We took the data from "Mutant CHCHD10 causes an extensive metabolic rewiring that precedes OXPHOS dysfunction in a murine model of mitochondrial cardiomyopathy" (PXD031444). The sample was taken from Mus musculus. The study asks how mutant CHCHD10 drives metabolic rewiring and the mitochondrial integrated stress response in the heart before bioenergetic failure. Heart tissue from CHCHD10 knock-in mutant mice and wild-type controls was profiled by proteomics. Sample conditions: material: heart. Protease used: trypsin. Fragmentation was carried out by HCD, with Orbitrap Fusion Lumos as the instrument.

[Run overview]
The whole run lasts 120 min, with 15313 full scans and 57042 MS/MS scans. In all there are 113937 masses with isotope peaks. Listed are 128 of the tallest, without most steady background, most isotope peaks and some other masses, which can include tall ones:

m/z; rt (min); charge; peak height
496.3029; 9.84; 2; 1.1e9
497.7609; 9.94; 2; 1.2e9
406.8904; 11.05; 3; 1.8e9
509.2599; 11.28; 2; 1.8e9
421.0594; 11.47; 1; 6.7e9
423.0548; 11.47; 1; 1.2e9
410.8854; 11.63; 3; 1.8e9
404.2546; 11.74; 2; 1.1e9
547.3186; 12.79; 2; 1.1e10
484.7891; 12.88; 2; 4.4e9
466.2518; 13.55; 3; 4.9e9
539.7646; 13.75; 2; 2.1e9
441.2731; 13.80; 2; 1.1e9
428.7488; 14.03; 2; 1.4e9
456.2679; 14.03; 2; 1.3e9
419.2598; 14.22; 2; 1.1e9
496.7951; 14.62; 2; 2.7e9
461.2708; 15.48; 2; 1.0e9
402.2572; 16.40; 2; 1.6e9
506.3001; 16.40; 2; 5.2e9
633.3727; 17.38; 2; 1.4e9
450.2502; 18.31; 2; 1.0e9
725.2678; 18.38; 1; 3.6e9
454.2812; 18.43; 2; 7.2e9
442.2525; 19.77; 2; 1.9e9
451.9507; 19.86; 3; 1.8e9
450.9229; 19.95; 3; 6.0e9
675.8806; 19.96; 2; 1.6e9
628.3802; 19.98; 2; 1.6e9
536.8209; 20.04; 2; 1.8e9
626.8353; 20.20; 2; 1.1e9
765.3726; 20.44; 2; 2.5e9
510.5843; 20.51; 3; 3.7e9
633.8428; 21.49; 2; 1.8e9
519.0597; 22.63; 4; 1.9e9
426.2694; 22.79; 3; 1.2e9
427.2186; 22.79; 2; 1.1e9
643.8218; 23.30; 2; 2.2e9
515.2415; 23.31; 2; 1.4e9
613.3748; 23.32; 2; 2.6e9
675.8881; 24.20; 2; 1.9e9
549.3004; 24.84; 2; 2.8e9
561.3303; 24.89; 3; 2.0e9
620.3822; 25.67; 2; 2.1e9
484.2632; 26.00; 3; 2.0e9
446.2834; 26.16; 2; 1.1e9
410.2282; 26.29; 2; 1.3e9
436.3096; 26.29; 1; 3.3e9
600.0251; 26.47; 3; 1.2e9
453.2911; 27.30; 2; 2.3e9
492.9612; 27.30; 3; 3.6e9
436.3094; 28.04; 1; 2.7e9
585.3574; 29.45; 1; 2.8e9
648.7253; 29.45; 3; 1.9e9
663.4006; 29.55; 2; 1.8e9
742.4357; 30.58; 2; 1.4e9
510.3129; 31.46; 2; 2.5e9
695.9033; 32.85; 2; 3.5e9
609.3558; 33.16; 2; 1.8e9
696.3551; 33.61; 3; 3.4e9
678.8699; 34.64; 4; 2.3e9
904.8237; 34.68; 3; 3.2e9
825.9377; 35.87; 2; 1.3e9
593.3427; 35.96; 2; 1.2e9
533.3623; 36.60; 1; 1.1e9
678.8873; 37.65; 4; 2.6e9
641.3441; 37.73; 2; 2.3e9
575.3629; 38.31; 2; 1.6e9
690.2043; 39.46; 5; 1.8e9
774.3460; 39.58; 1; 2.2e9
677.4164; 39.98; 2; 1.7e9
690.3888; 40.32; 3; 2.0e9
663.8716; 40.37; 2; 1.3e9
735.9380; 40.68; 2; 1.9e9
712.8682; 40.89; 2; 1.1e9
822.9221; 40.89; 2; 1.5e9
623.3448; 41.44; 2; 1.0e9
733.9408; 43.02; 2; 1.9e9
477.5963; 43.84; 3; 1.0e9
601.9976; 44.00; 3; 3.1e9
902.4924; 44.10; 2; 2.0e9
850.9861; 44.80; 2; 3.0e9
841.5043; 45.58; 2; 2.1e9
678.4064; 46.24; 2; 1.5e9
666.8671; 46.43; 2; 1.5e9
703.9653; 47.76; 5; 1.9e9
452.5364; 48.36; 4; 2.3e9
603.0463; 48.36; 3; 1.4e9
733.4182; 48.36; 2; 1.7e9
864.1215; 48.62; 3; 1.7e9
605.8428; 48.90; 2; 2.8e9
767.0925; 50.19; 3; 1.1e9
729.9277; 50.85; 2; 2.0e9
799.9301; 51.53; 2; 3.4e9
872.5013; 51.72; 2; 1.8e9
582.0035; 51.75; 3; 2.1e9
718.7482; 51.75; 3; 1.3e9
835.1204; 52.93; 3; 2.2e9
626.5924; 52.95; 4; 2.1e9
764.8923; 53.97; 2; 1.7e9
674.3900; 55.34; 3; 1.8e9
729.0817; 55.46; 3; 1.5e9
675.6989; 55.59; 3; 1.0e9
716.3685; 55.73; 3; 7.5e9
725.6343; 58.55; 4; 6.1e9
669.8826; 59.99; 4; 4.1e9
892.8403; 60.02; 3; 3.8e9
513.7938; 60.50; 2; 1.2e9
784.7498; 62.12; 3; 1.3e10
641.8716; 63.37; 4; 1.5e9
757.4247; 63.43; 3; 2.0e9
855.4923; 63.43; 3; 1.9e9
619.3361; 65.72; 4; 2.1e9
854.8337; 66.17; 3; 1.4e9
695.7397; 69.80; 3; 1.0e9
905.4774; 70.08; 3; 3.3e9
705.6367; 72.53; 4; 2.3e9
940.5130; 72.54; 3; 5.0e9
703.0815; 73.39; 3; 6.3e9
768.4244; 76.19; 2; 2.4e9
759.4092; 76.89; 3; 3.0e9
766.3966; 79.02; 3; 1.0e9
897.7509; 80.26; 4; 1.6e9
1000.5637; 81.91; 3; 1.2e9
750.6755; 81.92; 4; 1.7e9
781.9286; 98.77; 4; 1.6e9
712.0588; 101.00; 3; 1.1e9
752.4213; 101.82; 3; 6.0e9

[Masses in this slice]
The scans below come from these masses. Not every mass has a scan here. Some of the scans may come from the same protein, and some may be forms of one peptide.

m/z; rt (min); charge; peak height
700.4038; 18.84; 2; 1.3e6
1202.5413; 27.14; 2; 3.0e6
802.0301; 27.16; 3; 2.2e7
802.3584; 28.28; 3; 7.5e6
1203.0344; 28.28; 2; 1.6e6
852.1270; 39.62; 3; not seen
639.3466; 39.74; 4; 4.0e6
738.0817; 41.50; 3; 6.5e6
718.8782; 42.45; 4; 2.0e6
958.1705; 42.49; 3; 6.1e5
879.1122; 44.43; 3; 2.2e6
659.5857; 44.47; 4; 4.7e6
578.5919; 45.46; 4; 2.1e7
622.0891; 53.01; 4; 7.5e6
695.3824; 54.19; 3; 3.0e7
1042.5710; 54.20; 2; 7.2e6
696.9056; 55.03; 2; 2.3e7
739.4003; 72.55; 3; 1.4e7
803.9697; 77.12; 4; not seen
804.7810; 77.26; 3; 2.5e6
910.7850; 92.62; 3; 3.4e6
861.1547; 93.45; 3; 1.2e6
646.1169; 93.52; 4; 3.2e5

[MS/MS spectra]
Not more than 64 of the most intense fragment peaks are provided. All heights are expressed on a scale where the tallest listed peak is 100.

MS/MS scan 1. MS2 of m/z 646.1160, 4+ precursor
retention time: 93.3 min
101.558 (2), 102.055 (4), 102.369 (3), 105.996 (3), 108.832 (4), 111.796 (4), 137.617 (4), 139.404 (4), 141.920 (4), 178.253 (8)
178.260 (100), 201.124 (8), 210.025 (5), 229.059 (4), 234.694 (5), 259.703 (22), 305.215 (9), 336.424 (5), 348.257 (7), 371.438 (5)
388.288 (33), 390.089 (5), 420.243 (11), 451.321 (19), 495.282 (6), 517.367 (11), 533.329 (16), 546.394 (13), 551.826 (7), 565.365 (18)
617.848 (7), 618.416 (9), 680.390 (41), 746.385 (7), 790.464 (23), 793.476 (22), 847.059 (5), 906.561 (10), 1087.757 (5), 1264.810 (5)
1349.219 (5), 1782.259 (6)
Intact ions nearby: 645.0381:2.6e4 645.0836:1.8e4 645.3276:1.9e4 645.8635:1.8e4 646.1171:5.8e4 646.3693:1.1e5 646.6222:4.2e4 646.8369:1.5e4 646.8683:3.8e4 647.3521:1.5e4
Plausible peptides:
  K(tmtpro)IEDLGAAMEEALILDNK(tmtpro) - fairly high, 90%
  (tmtpro)-KIEDLGAAMEEALILDNK(tmtpro) - very low, 10%
Source protein: Spectrin alpha chain, non-erythrocytic 1 (Sptan1, P16546)
Annotation, taking the likeliest candidate:
mz,ion
102.055,E immonium
305.215,tag ion
451.321,y1
546.394,b2
551.826,b8++
565.365,y2
680.390,y3
746.385,b11++
790.464,b4
793.476,y4
906.561,y5

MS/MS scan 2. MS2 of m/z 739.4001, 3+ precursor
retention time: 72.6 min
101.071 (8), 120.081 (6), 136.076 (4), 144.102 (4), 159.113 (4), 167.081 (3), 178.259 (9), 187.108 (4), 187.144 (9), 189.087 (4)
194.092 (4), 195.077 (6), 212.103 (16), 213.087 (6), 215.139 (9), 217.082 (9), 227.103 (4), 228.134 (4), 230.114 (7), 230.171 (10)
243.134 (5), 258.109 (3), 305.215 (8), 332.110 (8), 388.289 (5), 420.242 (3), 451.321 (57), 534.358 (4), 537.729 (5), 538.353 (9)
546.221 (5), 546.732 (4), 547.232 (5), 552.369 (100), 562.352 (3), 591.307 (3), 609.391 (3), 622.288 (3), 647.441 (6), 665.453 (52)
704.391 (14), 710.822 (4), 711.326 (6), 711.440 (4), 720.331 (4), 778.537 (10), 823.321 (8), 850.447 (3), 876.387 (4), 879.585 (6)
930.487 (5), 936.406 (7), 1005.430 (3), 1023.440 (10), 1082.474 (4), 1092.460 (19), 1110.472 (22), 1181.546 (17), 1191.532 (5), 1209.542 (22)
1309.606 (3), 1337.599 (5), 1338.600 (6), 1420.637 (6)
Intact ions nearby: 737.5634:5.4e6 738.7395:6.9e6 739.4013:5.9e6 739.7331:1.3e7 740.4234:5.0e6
Plausible peptides:
  TDDYGRDLSSVQTLLTK(tmtpro) - high, 99%
Source protein: Spectrin alpha chain, non-erythrocytic 1 (Sptan1, P16546)
Annotation:
mz,ion
101.071,Q immonium
136.076,Y immonium
159.113,int SV-CO
187.108,int SV
187.144,int TL-CO
189.087,a2
212.103,int QT-H2O
215.139,int TL
217.082,b2
228.134,int VQ
230.114,int QT
305.215,tag ion
332.110,b3
451.321,y1
534.358,y2-H2O
546.732,b10-H2O++
547.232,b10-NH3++
552.369,y2
647.441,y3-H2O
665.453,y3
710.822,b13-H2O++
711.326,b13-H2O++ isotope
778.537,y4
823.321,b7
879.585,y5
936.406,b8
1005.430,b9-H2O
1023.440,b9
1082.474,a10
1092.460,b10-H2O
1110.472,b10
1181.546,a11
1191.532,b11-H2O
1209.542,b11
1309.606,a12
1337.599,b12
1338.600,b12 isotope
1420.637,b13-H2O

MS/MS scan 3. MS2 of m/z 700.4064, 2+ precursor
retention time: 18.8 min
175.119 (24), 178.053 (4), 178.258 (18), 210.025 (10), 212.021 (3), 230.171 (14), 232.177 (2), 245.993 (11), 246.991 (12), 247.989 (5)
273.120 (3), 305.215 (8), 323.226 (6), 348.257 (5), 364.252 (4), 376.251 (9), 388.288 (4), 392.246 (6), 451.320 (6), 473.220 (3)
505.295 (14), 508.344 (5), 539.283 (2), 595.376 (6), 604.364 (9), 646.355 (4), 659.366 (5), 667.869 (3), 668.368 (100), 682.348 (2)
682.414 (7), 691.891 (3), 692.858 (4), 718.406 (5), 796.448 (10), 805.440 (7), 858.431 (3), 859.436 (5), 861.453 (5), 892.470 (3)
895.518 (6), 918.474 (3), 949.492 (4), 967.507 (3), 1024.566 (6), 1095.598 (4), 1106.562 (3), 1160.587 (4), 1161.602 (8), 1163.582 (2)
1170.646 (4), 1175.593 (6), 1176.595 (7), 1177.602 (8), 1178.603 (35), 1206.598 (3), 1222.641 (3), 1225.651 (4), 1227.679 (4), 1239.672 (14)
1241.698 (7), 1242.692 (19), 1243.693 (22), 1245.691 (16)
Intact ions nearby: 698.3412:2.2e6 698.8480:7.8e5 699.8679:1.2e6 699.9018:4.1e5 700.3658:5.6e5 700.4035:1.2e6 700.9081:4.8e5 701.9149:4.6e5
Plausible peptides:
  (tmtpro)-AEVNSSGK(tmtpro) - high, 99%
Source protein: Ubiquitin-conjugating enzyme E2 J1 (Ube2j1, Q9JJZ4)
Annotation:
mz,ion
305.215,tag ion
348.257,a1
376.251,b1
451.320,y1
505.295,b2
508.344,y2
595.376,y3
604.364,b3
682.414,y4
691.891,precursor-NH3++
718.406,b4
796.448,y5
805.440,b5
892.470,b6
895.518,y6
949.492,b7
1024.566,y7

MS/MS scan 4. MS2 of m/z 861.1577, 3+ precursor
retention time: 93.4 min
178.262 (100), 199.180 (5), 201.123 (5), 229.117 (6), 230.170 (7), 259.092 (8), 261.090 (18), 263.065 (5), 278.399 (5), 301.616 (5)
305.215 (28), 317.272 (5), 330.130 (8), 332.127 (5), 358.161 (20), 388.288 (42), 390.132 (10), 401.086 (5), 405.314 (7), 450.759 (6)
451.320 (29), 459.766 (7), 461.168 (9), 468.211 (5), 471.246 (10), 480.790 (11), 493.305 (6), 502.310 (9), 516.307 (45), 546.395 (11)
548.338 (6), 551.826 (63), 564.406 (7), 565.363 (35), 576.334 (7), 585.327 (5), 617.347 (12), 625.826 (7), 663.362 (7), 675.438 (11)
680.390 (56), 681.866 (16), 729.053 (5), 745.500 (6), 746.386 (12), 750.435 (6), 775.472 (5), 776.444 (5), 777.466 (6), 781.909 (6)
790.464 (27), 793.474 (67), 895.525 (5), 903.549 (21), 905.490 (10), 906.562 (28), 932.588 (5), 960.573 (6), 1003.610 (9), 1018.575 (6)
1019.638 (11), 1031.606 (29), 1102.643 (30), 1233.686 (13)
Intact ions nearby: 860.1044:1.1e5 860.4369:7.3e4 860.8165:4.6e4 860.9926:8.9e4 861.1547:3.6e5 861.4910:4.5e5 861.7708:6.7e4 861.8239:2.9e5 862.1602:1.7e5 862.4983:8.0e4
Same neutral mass as scan 1, in a different charge state and at about the same time. Shared peaks include that scan's b4, b8++, b11++, y1, y2, y3, y4 and y5.
Plausible peptides:
  K(tmtpro)IEDLGAAMEEALILDNK(tmtpro) - fairly high, 90%
  (tmtpro)-KIEDLGAAMEEALILDNK(tmtpro) - very low, 10%
Source protein: Spectrin alpha chain, non-erythrocytic 1 (Sptan1, P16546)
Annotation, taking the likeliest candidate:
mz,ion
201.123,int DL-CO
229.117,int DL
259.092,int EE
261.090,int ME
305.215,tag ion
330.130,int EEA
332.127,int AME
358.161,int IED
390.132,int MEE
405.314,a1
451.320,y1
461.168,int AMEE
471.246,int IEDL
480.790,b6++
516.307,b7++
546.395,b2
548.338,y2-NH3
551.826,b8++
565.363,y2
617.347,b9++
663.362,y3-NH3
675.438,b3
680.390,y3
681.866,b10++
746.386,b11++
775.472,y4-H2O
776.444,y4-NH3
781.909,b12++
790.464,b4
793.474,y4
903.549,b5
906.562,y5
960.573,b6
1003.610,a7
1019.638,y6
1031.606,b7
1102.643,b8
1233.686,b9

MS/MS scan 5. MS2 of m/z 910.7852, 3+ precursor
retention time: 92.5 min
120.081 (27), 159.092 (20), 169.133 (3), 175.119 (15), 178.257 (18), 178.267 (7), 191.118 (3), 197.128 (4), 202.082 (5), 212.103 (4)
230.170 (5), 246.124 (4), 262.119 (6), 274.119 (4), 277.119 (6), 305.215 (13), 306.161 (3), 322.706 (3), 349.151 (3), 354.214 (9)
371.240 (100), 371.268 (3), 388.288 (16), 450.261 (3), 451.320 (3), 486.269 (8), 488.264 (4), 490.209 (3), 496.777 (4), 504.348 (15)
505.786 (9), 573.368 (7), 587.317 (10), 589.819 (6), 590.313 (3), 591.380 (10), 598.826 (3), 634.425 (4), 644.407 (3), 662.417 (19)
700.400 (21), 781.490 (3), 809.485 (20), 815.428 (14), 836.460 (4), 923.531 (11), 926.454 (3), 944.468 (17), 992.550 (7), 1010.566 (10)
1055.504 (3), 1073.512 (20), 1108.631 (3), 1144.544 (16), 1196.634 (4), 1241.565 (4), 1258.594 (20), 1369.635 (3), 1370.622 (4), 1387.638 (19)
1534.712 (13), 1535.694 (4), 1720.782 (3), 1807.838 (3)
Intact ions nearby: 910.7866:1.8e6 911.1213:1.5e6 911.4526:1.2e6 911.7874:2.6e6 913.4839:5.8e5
Plausible peptides:
  K(tmtpro)ASAFNSWFENAEEDLTDPVR - high, 99%
Source protein: Spectrin alpha chain, non-erythrocytic 1 (Sptan1, P16546)
Annotation:
mz,ion
120.081,F immonium
159.092,W immonium
169.133,int PV-CO
175.119,y1
197.128,int PV
202.082,int NS
246.124,int SW-CO
262.119,int FN
274.119,int SW
277.119,int FE
305.215,tag ion
322.706,b4-H2O++
349.151,int FNS
354.214,y3-NH3
371.240,y3
486.269,y4
496.777,b7-H2O++
504.348,b2
505.786,b7++
573.368,b3-H2O
587.317,y5
589.819,b8-H2O++
590.313,b8-NH3++
591.380,b3
598.826,b8++
634.425,a4
644.407,b4-H2O
662.417,b4
700.400,y6
781.490,a5
809.485,b5
815.428,y7
923.531,b6
926.454,y8-H2O
944.468,y8
992.550,b7-H2O
1010.566,b7
1055.504,y9-H2O
1073.512,y9
1144.544,y10
1196.634,b8
1241.565,y11-NH3
1258.594,y11
1369.635,y12-H2O
1370.622,y12-NH3
1387.638,y12
1534.712,y13
1720.782,y14

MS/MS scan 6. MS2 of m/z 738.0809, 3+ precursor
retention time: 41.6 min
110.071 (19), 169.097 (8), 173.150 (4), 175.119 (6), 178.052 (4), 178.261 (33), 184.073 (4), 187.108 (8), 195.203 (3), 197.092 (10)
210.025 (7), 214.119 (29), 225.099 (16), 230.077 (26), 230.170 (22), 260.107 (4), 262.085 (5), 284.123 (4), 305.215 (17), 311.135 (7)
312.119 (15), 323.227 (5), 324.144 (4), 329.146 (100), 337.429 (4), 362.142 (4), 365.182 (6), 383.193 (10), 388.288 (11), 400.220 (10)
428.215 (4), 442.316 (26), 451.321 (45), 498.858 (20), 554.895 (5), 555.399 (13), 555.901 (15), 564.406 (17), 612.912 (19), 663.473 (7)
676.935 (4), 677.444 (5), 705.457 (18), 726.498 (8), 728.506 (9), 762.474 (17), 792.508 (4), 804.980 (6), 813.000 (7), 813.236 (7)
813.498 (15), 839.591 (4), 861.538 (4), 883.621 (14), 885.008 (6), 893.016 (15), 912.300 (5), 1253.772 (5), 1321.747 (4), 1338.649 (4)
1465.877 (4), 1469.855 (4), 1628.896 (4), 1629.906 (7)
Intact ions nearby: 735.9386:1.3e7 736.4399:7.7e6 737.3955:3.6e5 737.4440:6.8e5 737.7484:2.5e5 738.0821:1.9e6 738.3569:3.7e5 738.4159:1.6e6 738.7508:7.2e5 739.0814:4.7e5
Plausible peptides:
  VNDVC(cam)TNGQDLIK(tmtpro)K(tmtpro) - high, 99%
Source protein: Spectrin alpha chain, non-erythrocytic 1 (Sptan1, P16546)
Annotation:
mz,ion
197.092,b2-NH3
214.119,b2
230.077,int ND
260.107,int VC(cam)
262.085,int C(cam)T
305.215,tag ion
311.135,b3-H2O
312.119,b3-NH3
329.146,b3
400.220,a4
428.215,b4
442.316,y2++
451.321,y1
498.858,y3++
555.399,y4++
555.901,y4++ isotope
612.912,y5++
676.935,y6++
705.457,y7++
762.474,y8++
813.000,y9++
883.621,y2
893.016,y10++

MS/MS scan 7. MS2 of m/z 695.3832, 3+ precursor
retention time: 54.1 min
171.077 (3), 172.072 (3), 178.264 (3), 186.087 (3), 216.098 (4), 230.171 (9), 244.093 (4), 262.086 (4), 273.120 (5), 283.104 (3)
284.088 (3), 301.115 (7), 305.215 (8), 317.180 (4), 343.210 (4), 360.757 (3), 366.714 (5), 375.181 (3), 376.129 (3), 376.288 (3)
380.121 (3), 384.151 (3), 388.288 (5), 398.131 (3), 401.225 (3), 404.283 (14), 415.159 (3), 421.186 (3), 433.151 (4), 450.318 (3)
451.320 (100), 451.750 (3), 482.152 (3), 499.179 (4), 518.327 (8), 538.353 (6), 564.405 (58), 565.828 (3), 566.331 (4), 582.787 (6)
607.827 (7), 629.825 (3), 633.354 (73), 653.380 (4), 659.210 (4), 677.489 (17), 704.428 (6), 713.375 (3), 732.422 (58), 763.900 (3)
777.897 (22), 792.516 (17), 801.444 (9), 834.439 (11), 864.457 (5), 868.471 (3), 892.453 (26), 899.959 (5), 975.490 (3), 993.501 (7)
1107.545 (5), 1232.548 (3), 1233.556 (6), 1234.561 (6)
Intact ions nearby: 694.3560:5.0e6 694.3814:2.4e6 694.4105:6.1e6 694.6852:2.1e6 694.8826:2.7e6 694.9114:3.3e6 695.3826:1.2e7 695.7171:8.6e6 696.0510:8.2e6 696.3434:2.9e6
Plausible peptides:
  (tmtpro)-VNDVC(cam)TNGQDLIK(tmtpro) - high, 99%
Source protein: Spectrin alpha chain, non-erythrocytic 1 (Sptan1, P16546)
Annotation:
mz,ion
172.072,int NG
186.087,int GQ
216.098,int TN
244.093,int QD
262.086,int C(cam)T
273.120,int TNG
301.115,int GQD
305.215,tag ion
376.129,int C(cam)TN
376.288,a1
404.283,b1
415.159,int NGQD
433.151,int C(cam)TNG
451.320,y1
518.327,b2
564.405,y2
633.354,b3
677.489,y3
704.428,a4
732.422,b4
792.516,y4
864.457,a5
892.453,b5
975.490,b6-H2O
993.501,b6
1107.545,b7

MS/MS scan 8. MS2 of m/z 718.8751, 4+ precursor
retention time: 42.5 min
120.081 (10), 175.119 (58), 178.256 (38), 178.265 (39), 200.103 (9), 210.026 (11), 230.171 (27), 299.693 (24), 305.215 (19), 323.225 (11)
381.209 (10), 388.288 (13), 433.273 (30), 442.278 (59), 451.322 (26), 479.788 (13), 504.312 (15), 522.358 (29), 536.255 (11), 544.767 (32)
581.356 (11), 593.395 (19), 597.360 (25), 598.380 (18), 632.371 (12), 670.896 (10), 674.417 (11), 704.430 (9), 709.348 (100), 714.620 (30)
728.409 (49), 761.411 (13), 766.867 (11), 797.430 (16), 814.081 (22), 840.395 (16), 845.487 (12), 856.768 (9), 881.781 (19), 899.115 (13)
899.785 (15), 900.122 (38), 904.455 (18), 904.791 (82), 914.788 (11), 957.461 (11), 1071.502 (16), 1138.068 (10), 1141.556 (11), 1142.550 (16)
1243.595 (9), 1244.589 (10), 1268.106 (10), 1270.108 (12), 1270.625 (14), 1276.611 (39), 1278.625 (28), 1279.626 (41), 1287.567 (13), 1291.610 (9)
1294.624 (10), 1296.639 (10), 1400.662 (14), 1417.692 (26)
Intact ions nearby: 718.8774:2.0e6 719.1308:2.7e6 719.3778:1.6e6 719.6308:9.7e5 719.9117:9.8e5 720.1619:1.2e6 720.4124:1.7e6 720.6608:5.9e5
Plausible peptides:
  (tmtpro)-QAQEK(tmtpro)FDLSENC(cam)SERPGLR - high, 99%
Source protein: Dynactin subunit 1 (Dctn1, O08788)
Annotation:
mz,ion
120.081,F immonium
175.119,y1
200.103,int AQ
299.693,y5++
305.215,tag ion
433.273,b1
442.278,y4
504.312,b2
536.255,y9-NH3++
544.767,y9++
581.356,y5-NH3
597.360,b5++
598.380,y5
632.371,b3
670.896,b6++
709.348,y12++
714.620,precursor-NH3++++
728.409,b7++
761.411,b4
766.867,y13++
797.430,y7-NH3
814.081,y18+++
840.395,y14++
900.122,b18+++
957.461,y8-NH3
1071.502,y9-NH3
1138.068,b14++
1287.567,y11-NH3
1400.662,y12-NH3
1417.692,y12

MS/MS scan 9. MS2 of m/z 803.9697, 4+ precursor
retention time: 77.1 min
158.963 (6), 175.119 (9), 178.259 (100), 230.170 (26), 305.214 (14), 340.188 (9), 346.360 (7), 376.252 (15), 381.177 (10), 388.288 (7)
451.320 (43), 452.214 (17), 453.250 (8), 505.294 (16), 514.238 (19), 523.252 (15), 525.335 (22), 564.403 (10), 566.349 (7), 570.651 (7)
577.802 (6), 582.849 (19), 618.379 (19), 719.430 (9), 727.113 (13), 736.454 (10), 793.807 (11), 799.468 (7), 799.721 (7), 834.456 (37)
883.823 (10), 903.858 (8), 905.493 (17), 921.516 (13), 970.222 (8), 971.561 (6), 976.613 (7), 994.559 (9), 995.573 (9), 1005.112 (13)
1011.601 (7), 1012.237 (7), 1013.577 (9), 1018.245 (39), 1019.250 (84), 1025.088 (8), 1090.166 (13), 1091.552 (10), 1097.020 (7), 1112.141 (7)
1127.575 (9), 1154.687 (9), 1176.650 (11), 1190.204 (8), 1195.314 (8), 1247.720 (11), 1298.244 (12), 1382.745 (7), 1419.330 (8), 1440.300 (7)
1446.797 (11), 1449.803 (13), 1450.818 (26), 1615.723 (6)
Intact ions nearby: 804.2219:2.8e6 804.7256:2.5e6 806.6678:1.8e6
Plausible peptides:
  (tmtpro)-AEITDAEGLGLK(tmtpro)LEDRETVIK(tmtpro) - high, 99%
Source protein: Dynactin subunit 1 (Dctn1, O08788)
Annotation:
mz,ion
305.214,tag ion
376.252,b1
451.320,y1
505.294,b2
525.335,y6++
564.403,y2
582.849,y7++
618.379,b3
719.430,b4
727.113,y14+++
793.807,y16+++
799.468,precursor-H2O++++
799.721,precursor-H2O++++ isotope
834.456,b5
883.823,b19+++
905.493,b6
921.516,b20+++
976.613,y11++
1005.112,y12++
1025.088,b14++
1090.166,y14++
1091.552,b8
1154.687,y15++
1190.204,y16++
1247.720,y17++
1298.244,y18++

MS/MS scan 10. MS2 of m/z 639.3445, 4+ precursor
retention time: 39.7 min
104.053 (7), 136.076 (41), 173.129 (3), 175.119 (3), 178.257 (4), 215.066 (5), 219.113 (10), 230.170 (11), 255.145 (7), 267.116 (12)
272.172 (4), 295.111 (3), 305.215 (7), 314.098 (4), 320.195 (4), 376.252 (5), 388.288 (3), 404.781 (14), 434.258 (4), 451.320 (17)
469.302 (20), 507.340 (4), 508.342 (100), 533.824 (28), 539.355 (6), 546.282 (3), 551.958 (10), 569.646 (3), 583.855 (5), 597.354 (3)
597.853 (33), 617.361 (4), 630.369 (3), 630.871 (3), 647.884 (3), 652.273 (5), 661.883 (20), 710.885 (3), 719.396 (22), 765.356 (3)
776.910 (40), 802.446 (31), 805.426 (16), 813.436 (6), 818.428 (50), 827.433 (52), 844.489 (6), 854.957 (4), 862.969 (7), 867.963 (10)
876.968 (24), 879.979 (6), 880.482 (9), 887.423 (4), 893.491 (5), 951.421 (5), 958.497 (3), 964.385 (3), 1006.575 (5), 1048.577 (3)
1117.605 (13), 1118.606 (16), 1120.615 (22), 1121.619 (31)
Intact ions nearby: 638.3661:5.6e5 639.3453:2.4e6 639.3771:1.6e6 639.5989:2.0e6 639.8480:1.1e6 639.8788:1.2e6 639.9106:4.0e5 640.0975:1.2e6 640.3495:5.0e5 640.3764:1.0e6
Plausible peptides:
  (tmtpro)-AK(tmtpro)EEQQDDTVYMGK(tmtpro) - fairly high, 90%
Source protein: Dynactin subunit 1 (Dctn1, O08788)
Annotation:
mz,ion
104.053,M immonium
136.076,Y immonium
267.116,int YM-CO
295.111,int YM
305.215,tag ion
320.195,y3++
376.252,b1
404.781,b2++
451.320,y1
469.302,b3++
508.342,y2
533.824,b4++
597.853,b5++
661.883,b6++
710.885,b7-NH3++
719.396,b7++
776.910,b8++
802.446,y4
818.428,b9-H2O++
827.433,b9++
867.963,b10-H2O++
876.968,b10++
958.497,b11++

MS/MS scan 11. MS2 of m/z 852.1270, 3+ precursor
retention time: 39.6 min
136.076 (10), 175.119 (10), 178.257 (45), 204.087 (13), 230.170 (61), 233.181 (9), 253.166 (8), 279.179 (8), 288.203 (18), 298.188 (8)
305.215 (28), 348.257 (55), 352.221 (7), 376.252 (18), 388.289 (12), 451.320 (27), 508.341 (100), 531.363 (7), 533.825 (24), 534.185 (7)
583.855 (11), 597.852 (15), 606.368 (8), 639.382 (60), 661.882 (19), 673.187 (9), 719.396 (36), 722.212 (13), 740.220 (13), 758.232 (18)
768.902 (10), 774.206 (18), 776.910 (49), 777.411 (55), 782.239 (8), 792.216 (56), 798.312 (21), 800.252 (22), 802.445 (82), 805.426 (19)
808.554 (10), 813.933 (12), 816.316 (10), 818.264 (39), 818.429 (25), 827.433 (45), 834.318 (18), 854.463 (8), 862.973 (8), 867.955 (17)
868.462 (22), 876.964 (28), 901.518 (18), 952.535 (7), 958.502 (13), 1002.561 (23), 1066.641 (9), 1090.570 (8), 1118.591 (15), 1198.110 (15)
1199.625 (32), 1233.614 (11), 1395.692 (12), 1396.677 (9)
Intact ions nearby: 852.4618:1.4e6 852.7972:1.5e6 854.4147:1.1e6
Same neutral mass as scan 10, in a different charge state and at about the same time. Shared peaks include that scan's b7++, b8++, b9++, b10++, b11++, y1, y2 and y4.
Plausible peptides:
  (tmtpro)-AK(tmtpro)EEQQDDTVYMGK(tmtpro) - high, 99%
Source protein: Dynactin subunit 1 (Dctn1, O08788)
Annotation:
mz,ion
136.076,Y immonium
305.215,tag ion
348.257,a1
376.252,b1
451.320,y1
508.341,y2
533.825,b4++
597.852,b5++
639.382,y3
661.882,b6++
719.396,b7++
776.910,b8++
777.411,b8++ isotope
802.445,y4
808.554,b2
818.429,b9-H2O++
827.433,b9++
867.955,b10-H2O++
868.462,b10-H2O++ isotope
876.964,b10++
901.518,y5
958.502,b11++
1002.561,y6
1066.641,b4

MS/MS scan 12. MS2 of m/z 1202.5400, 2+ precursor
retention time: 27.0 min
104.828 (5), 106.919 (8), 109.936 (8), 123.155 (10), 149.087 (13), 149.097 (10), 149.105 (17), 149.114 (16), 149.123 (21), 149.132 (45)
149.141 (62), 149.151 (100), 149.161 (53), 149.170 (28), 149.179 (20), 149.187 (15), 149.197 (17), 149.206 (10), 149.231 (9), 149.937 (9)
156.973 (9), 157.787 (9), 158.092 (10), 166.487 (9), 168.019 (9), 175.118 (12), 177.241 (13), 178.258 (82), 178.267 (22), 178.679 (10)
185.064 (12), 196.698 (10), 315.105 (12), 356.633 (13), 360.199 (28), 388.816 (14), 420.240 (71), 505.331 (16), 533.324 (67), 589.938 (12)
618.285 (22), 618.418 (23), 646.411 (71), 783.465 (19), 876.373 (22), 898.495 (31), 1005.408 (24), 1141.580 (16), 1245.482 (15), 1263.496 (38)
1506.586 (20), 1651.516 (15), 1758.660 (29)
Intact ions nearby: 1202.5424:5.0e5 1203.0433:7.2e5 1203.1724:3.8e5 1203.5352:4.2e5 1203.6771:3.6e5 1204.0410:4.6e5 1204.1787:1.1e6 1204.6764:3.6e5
Plausible peptides:
  (tmtpro)-DLIHDQDEEEEEEEGQR - high, 99%
Source protein: NSFL1 cofactor p47 (Nsfl1c, Q9CZ44)
Annotation:
mz,ion
158.092,y1-NH3
175.118,y1
360.199,y3
420.240,b1
505.331,a2
533.324,b2
618.285,y5
618.418,a3
646.411,b3
783.465,b4
876.373,y7
898.495,b5
1005.408,y8
1141.580,b7
1245.482,y10-H2O
1263.496,y10
1506.586,y12
1758.660,y14

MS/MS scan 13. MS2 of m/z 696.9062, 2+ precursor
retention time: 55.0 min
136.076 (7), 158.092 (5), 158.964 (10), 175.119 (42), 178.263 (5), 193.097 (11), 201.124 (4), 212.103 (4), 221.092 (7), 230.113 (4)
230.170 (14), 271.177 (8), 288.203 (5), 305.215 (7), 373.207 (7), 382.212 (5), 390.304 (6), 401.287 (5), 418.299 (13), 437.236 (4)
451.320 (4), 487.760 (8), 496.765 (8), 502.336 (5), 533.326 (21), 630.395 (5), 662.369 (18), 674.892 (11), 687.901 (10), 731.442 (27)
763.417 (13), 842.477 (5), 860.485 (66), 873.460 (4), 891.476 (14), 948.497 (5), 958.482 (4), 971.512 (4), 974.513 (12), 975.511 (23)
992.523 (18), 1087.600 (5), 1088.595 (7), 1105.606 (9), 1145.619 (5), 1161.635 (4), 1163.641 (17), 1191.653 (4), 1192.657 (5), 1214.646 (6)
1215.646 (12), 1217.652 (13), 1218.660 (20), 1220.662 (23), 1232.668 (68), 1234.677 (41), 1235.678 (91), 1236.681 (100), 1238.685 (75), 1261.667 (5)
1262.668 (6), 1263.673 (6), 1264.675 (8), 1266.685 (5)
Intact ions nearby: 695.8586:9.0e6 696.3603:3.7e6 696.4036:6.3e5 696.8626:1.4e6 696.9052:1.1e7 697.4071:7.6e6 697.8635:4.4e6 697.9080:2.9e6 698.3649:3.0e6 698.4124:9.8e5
Plausible peptides:
  (tmtpro)-LDETQTLLR - high, 99%
Source protein: Dynactin subunit 1 (Dctn1, O08788)
Annotation:
mz,ion
158.092,y1-NH3
175.119,y1
271.177,y2-NH3
288.203,y2
305.215,tag ion
390.304,a1
401.287,y3
418.299,b1
502.336,y4
533.326,b2
630.395,y5
662.369,b3
687.901,precursor-H2O++
731.442,y6
763.417,b4
842.477,y7-H2O
860.485,y7
873.460,b5-H2O
891.476,b5
958.482,y8-NH3
974.513,b6-H2O
975.511,y8
992.523,b6
1087.600,b7-H2O
1105.606,b7

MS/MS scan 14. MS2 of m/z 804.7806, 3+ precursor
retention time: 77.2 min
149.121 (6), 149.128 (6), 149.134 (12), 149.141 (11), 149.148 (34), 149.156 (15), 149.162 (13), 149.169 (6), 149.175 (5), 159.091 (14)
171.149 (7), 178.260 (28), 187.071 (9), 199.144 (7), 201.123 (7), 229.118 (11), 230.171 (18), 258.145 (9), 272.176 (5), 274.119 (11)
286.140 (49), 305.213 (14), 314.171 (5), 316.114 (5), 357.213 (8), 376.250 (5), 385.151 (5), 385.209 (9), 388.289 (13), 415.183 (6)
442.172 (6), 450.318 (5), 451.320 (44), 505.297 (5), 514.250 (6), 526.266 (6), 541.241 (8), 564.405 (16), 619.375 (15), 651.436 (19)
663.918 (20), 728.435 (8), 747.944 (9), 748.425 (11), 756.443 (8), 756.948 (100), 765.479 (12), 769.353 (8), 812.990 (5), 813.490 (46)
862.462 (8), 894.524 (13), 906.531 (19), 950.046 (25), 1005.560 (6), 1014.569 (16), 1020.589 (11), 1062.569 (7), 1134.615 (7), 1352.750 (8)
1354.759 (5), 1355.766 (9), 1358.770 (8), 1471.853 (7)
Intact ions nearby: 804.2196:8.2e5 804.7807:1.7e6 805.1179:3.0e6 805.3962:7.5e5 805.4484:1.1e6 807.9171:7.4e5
Plausible peptides:
  ADVVESWIGEK(tmtpro)ENSLK(tmtpro) - high, 99%
Source protein: Spectrin alpha chain, non-erythrocytic 1 (Sptan1, P16546)
Annotation:
mz,ion
159.091,W immonium
171.149,int VV-CO
187.071,b2
199.144,int VV
201.123,int SL
229.118,int VE
258.145,a3
274.119,int SW
286.140,b3
305.213,tag ion
314.171,int DVV
357.213,a4
385.209,b4
451.320,y1
514.250,b5
564.405,y2
619.375,int GEK(tmtpro)
651.436,y3
663.918,y6++
728.435,y7++
747.944,y8-H2O++
756.948,y8++
765.479,y4
769.353,b7-H2O
813.490,y9++
894.524,y5
906.531,y10++
950.046,y11++
1005.560,y12-H2O++
1014.569,y12++

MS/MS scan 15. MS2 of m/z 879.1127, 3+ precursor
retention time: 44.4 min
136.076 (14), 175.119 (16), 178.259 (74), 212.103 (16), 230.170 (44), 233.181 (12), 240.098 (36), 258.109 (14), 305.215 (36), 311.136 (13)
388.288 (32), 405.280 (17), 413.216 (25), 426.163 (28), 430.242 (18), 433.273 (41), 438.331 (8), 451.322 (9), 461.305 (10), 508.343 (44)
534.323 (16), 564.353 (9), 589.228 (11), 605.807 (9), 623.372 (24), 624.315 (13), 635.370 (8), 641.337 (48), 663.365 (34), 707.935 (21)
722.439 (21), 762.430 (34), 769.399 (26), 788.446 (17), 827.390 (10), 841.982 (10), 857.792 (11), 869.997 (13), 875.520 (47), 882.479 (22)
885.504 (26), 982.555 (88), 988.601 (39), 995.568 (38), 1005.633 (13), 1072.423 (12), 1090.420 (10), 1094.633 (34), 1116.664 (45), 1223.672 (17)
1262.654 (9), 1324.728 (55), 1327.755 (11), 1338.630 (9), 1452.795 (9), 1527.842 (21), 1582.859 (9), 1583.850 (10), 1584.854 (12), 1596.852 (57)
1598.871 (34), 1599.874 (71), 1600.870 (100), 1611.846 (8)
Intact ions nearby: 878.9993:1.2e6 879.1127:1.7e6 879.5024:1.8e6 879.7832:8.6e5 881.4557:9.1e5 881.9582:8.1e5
Plausible peptides:
  EQADYC(cam)VSHMK(tmtpro)PYVDGK(tmtpro) - high, 99%
Source protein: Spectrin alpha chain, non-erythrocytic 1 (Sptan1, P16546)
Annotation:
mz,ion
136.076,Y immonium
240.098,b2-H2O
258.109,b2
305.215,tag ion
311.136,b3-H2O
426.163,b4-H2O
451.322,y1
508.343,y2
589.228,b5-H2O
623.372,y3
707.935,y7++
722.439,y4
788.446,int SHMK(tmtpro)
827.390,b11++
841.982,y9++
885.504,y5
982.555,y6
1072.423,b9-H2O
1090.420,b9

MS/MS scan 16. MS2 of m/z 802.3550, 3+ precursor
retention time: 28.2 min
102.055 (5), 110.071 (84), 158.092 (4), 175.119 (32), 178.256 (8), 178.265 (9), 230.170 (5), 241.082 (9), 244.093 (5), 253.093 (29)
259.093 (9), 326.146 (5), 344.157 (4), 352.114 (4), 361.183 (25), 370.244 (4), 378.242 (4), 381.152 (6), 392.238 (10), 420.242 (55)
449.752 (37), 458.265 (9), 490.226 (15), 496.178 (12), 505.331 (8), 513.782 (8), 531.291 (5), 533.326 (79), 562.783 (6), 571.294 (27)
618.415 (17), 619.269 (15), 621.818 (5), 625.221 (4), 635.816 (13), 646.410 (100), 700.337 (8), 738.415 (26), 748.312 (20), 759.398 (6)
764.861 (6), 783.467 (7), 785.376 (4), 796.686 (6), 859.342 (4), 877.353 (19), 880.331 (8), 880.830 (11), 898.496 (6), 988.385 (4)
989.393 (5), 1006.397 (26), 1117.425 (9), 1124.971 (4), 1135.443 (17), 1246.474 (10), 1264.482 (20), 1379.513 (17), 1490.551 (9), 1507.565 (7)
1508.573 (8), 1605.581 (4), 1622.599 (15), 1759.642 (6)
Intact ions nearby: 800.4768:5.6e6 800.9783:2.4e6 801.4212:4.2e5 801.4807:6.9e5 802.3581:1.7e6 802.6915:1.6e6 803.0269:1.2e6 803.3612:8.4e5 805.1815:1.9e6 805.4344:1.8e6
Against scan 12, the neutral mass is about 0.98 Da heavier. The peaks in common include that scan's b1, b2, b3, b4, b5 and y1. Shifted by that mass: that scan's y3 to 361.183, y5 to 619.269, y7 to 877.353, y8 to 1006.397, y10 to 1264.482.
Plausible peptides:
  (tmtpro)-DLIHDQDEEEEEEEGQ(deam)R - high, 98%
Source protein: NSFL1 cofactor p47 (Nsfl1c, Q9CZ44)
Annotation:
mz,ion
102.055,E immonium
110.071,H immonium
158.092,y1-NH3
175.119,y1
241.082,int EE-H2O
244.093,int DQ
253.093,int HD
259.093,int EE
344.157,y3-NH3
361.183,y3
381.152,int HDQ
392.238,b4++
420.242,b1
449.752,b5++
490.226,y4
496.178,int HDQD
505.331,a2
513.782,b6++
533.326,b2
562.783,b7-NH3++
571.294,b7++
618.415,a3
619.269,y5
635.816,b8++
646.410,b3
700.337,b9++
748.312,y6
764.861,b10++
783.467,b4
796.686,precursor-NH3+++
859.342,y7-H2O
877.353,y7
880.331,y14++
880.830,y14++ isotope
898.496,b5
988.385,y8-H2O
989.393,y8-H2O isotope
1006.397,y8
1117.425,y9-H2O
1135.443,y9
1246.474,y10-H2O
1264.482,y10
1379.513,y11
1490.551,y12-NH3
1507.565,y12
1508.573,y12 isotope
1605.581,y13-NH3
1622.599,y13
1759.642,y14

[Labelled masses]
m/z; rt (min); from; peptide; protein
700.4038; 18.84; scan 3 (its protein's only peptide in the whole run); (tmtpro)-AEVNSSGK(tmtpro); Ube2j1 (rests on one peptide)
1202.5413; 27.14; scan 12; (tmtpro)-DLIHDQDEEEEEEEGQR; Nsfl1c
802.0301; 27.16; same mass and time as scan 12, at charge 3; (tmtpro)-DLIHDQDEEEEEEEGQR; Nsfl1c
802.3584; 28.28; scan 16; (tmtpro)-DLIHDQDEEEEEEEGQ(deam)R; Nsfl1c
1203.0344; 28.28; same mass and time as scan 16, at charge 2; (tmtpro)-DLIHDQDEEEEEEEGQ(deam)R; Nsfl1c
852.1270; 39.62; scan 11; (tmtpro)-AK(tmtpro)EEQQDDTVYMGK(tmtpro); Dctn1
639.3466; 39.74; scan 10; (tmtpro)-AK(tmtpro)EEQQDDTVYMGK(tmtpro); Dctn1
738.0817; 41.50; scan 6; VNDVC(cam)TNGQDLIK(tmtpro)K(tmtpro); Sptan1
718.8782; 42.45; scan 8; (tmtpro)-QAQEK(tmtpro)FDLSENC(cam)SERPGLR; Dctn1
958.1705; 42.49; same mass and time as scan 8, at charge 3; (tmtpro)-QAQEK(tmtpro)FDLSENC(cam)SERPGLR; Dctn1
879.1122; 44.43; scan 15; EQADYC(cam)VSHMK(tmtpro)PYVDGK(tmtpro); Sptan1
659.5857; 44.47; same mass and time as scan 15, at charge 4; EQADYC(cam)VSHMK(tmtpro)PYVDGK(tmtpro); Sptan1
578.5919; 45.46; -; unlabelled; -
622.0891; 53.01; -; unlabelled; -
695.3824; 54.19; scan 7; (tmtpro)-VNDVC(cam)TNGQDLIK(tmtpro); Sptan1
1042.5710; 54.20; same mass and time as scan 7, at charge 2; (tmtpro)-VNDVC(cam)TNGQDLIK(tmtpro); Sptan1
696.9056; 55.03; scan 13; (tmtpro)-LDETQTLLR; Dctn1
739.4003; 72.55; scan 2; TDDYGRDLSSVQTLLTK(tmtpro); Sptan1
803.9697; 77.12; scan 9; (tmtpro)-AEITDAEGLGLK(tmtpro)LEDRETVIK(tmtpro); Dctn1
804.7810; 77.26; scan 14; ADVVESWIGEK(tmtpro)ENSLK(tmtpro); Sptan1
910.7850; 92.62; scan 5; K(tmtpro)ASAFNSWFENAEEDLTDPVR; Sptan1
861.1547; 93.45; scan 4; K(tmtpro)IEDLGAAMEEALILDNK(tmtpro) (site uncertain); Sptan1
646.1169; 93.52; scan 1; K(tmtpro)IEDLGAAMEEALILDNK(tmtpro) (site uncertain); Sptan1

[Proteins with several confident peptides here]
- Scans 1, 2, 4, 5, 6, 7, 14 and 15: 7 peptides of Spectrin alpha chain, non-erythrocytic 1 (Sptan1, P16546). These scans cover residues 1926-1939, 1985-2017, 2099-2119, 2264-2281 and 2436-2452 of its 2472 residues.
- Scans 8, 9, 10, 11 and 13: 4 peptides of Dynactin subunit 1 (Dctn1, O08788). These scans cover residues 625-643, 933-953, 998-1006 and 1237-1250 of its 1281 residues.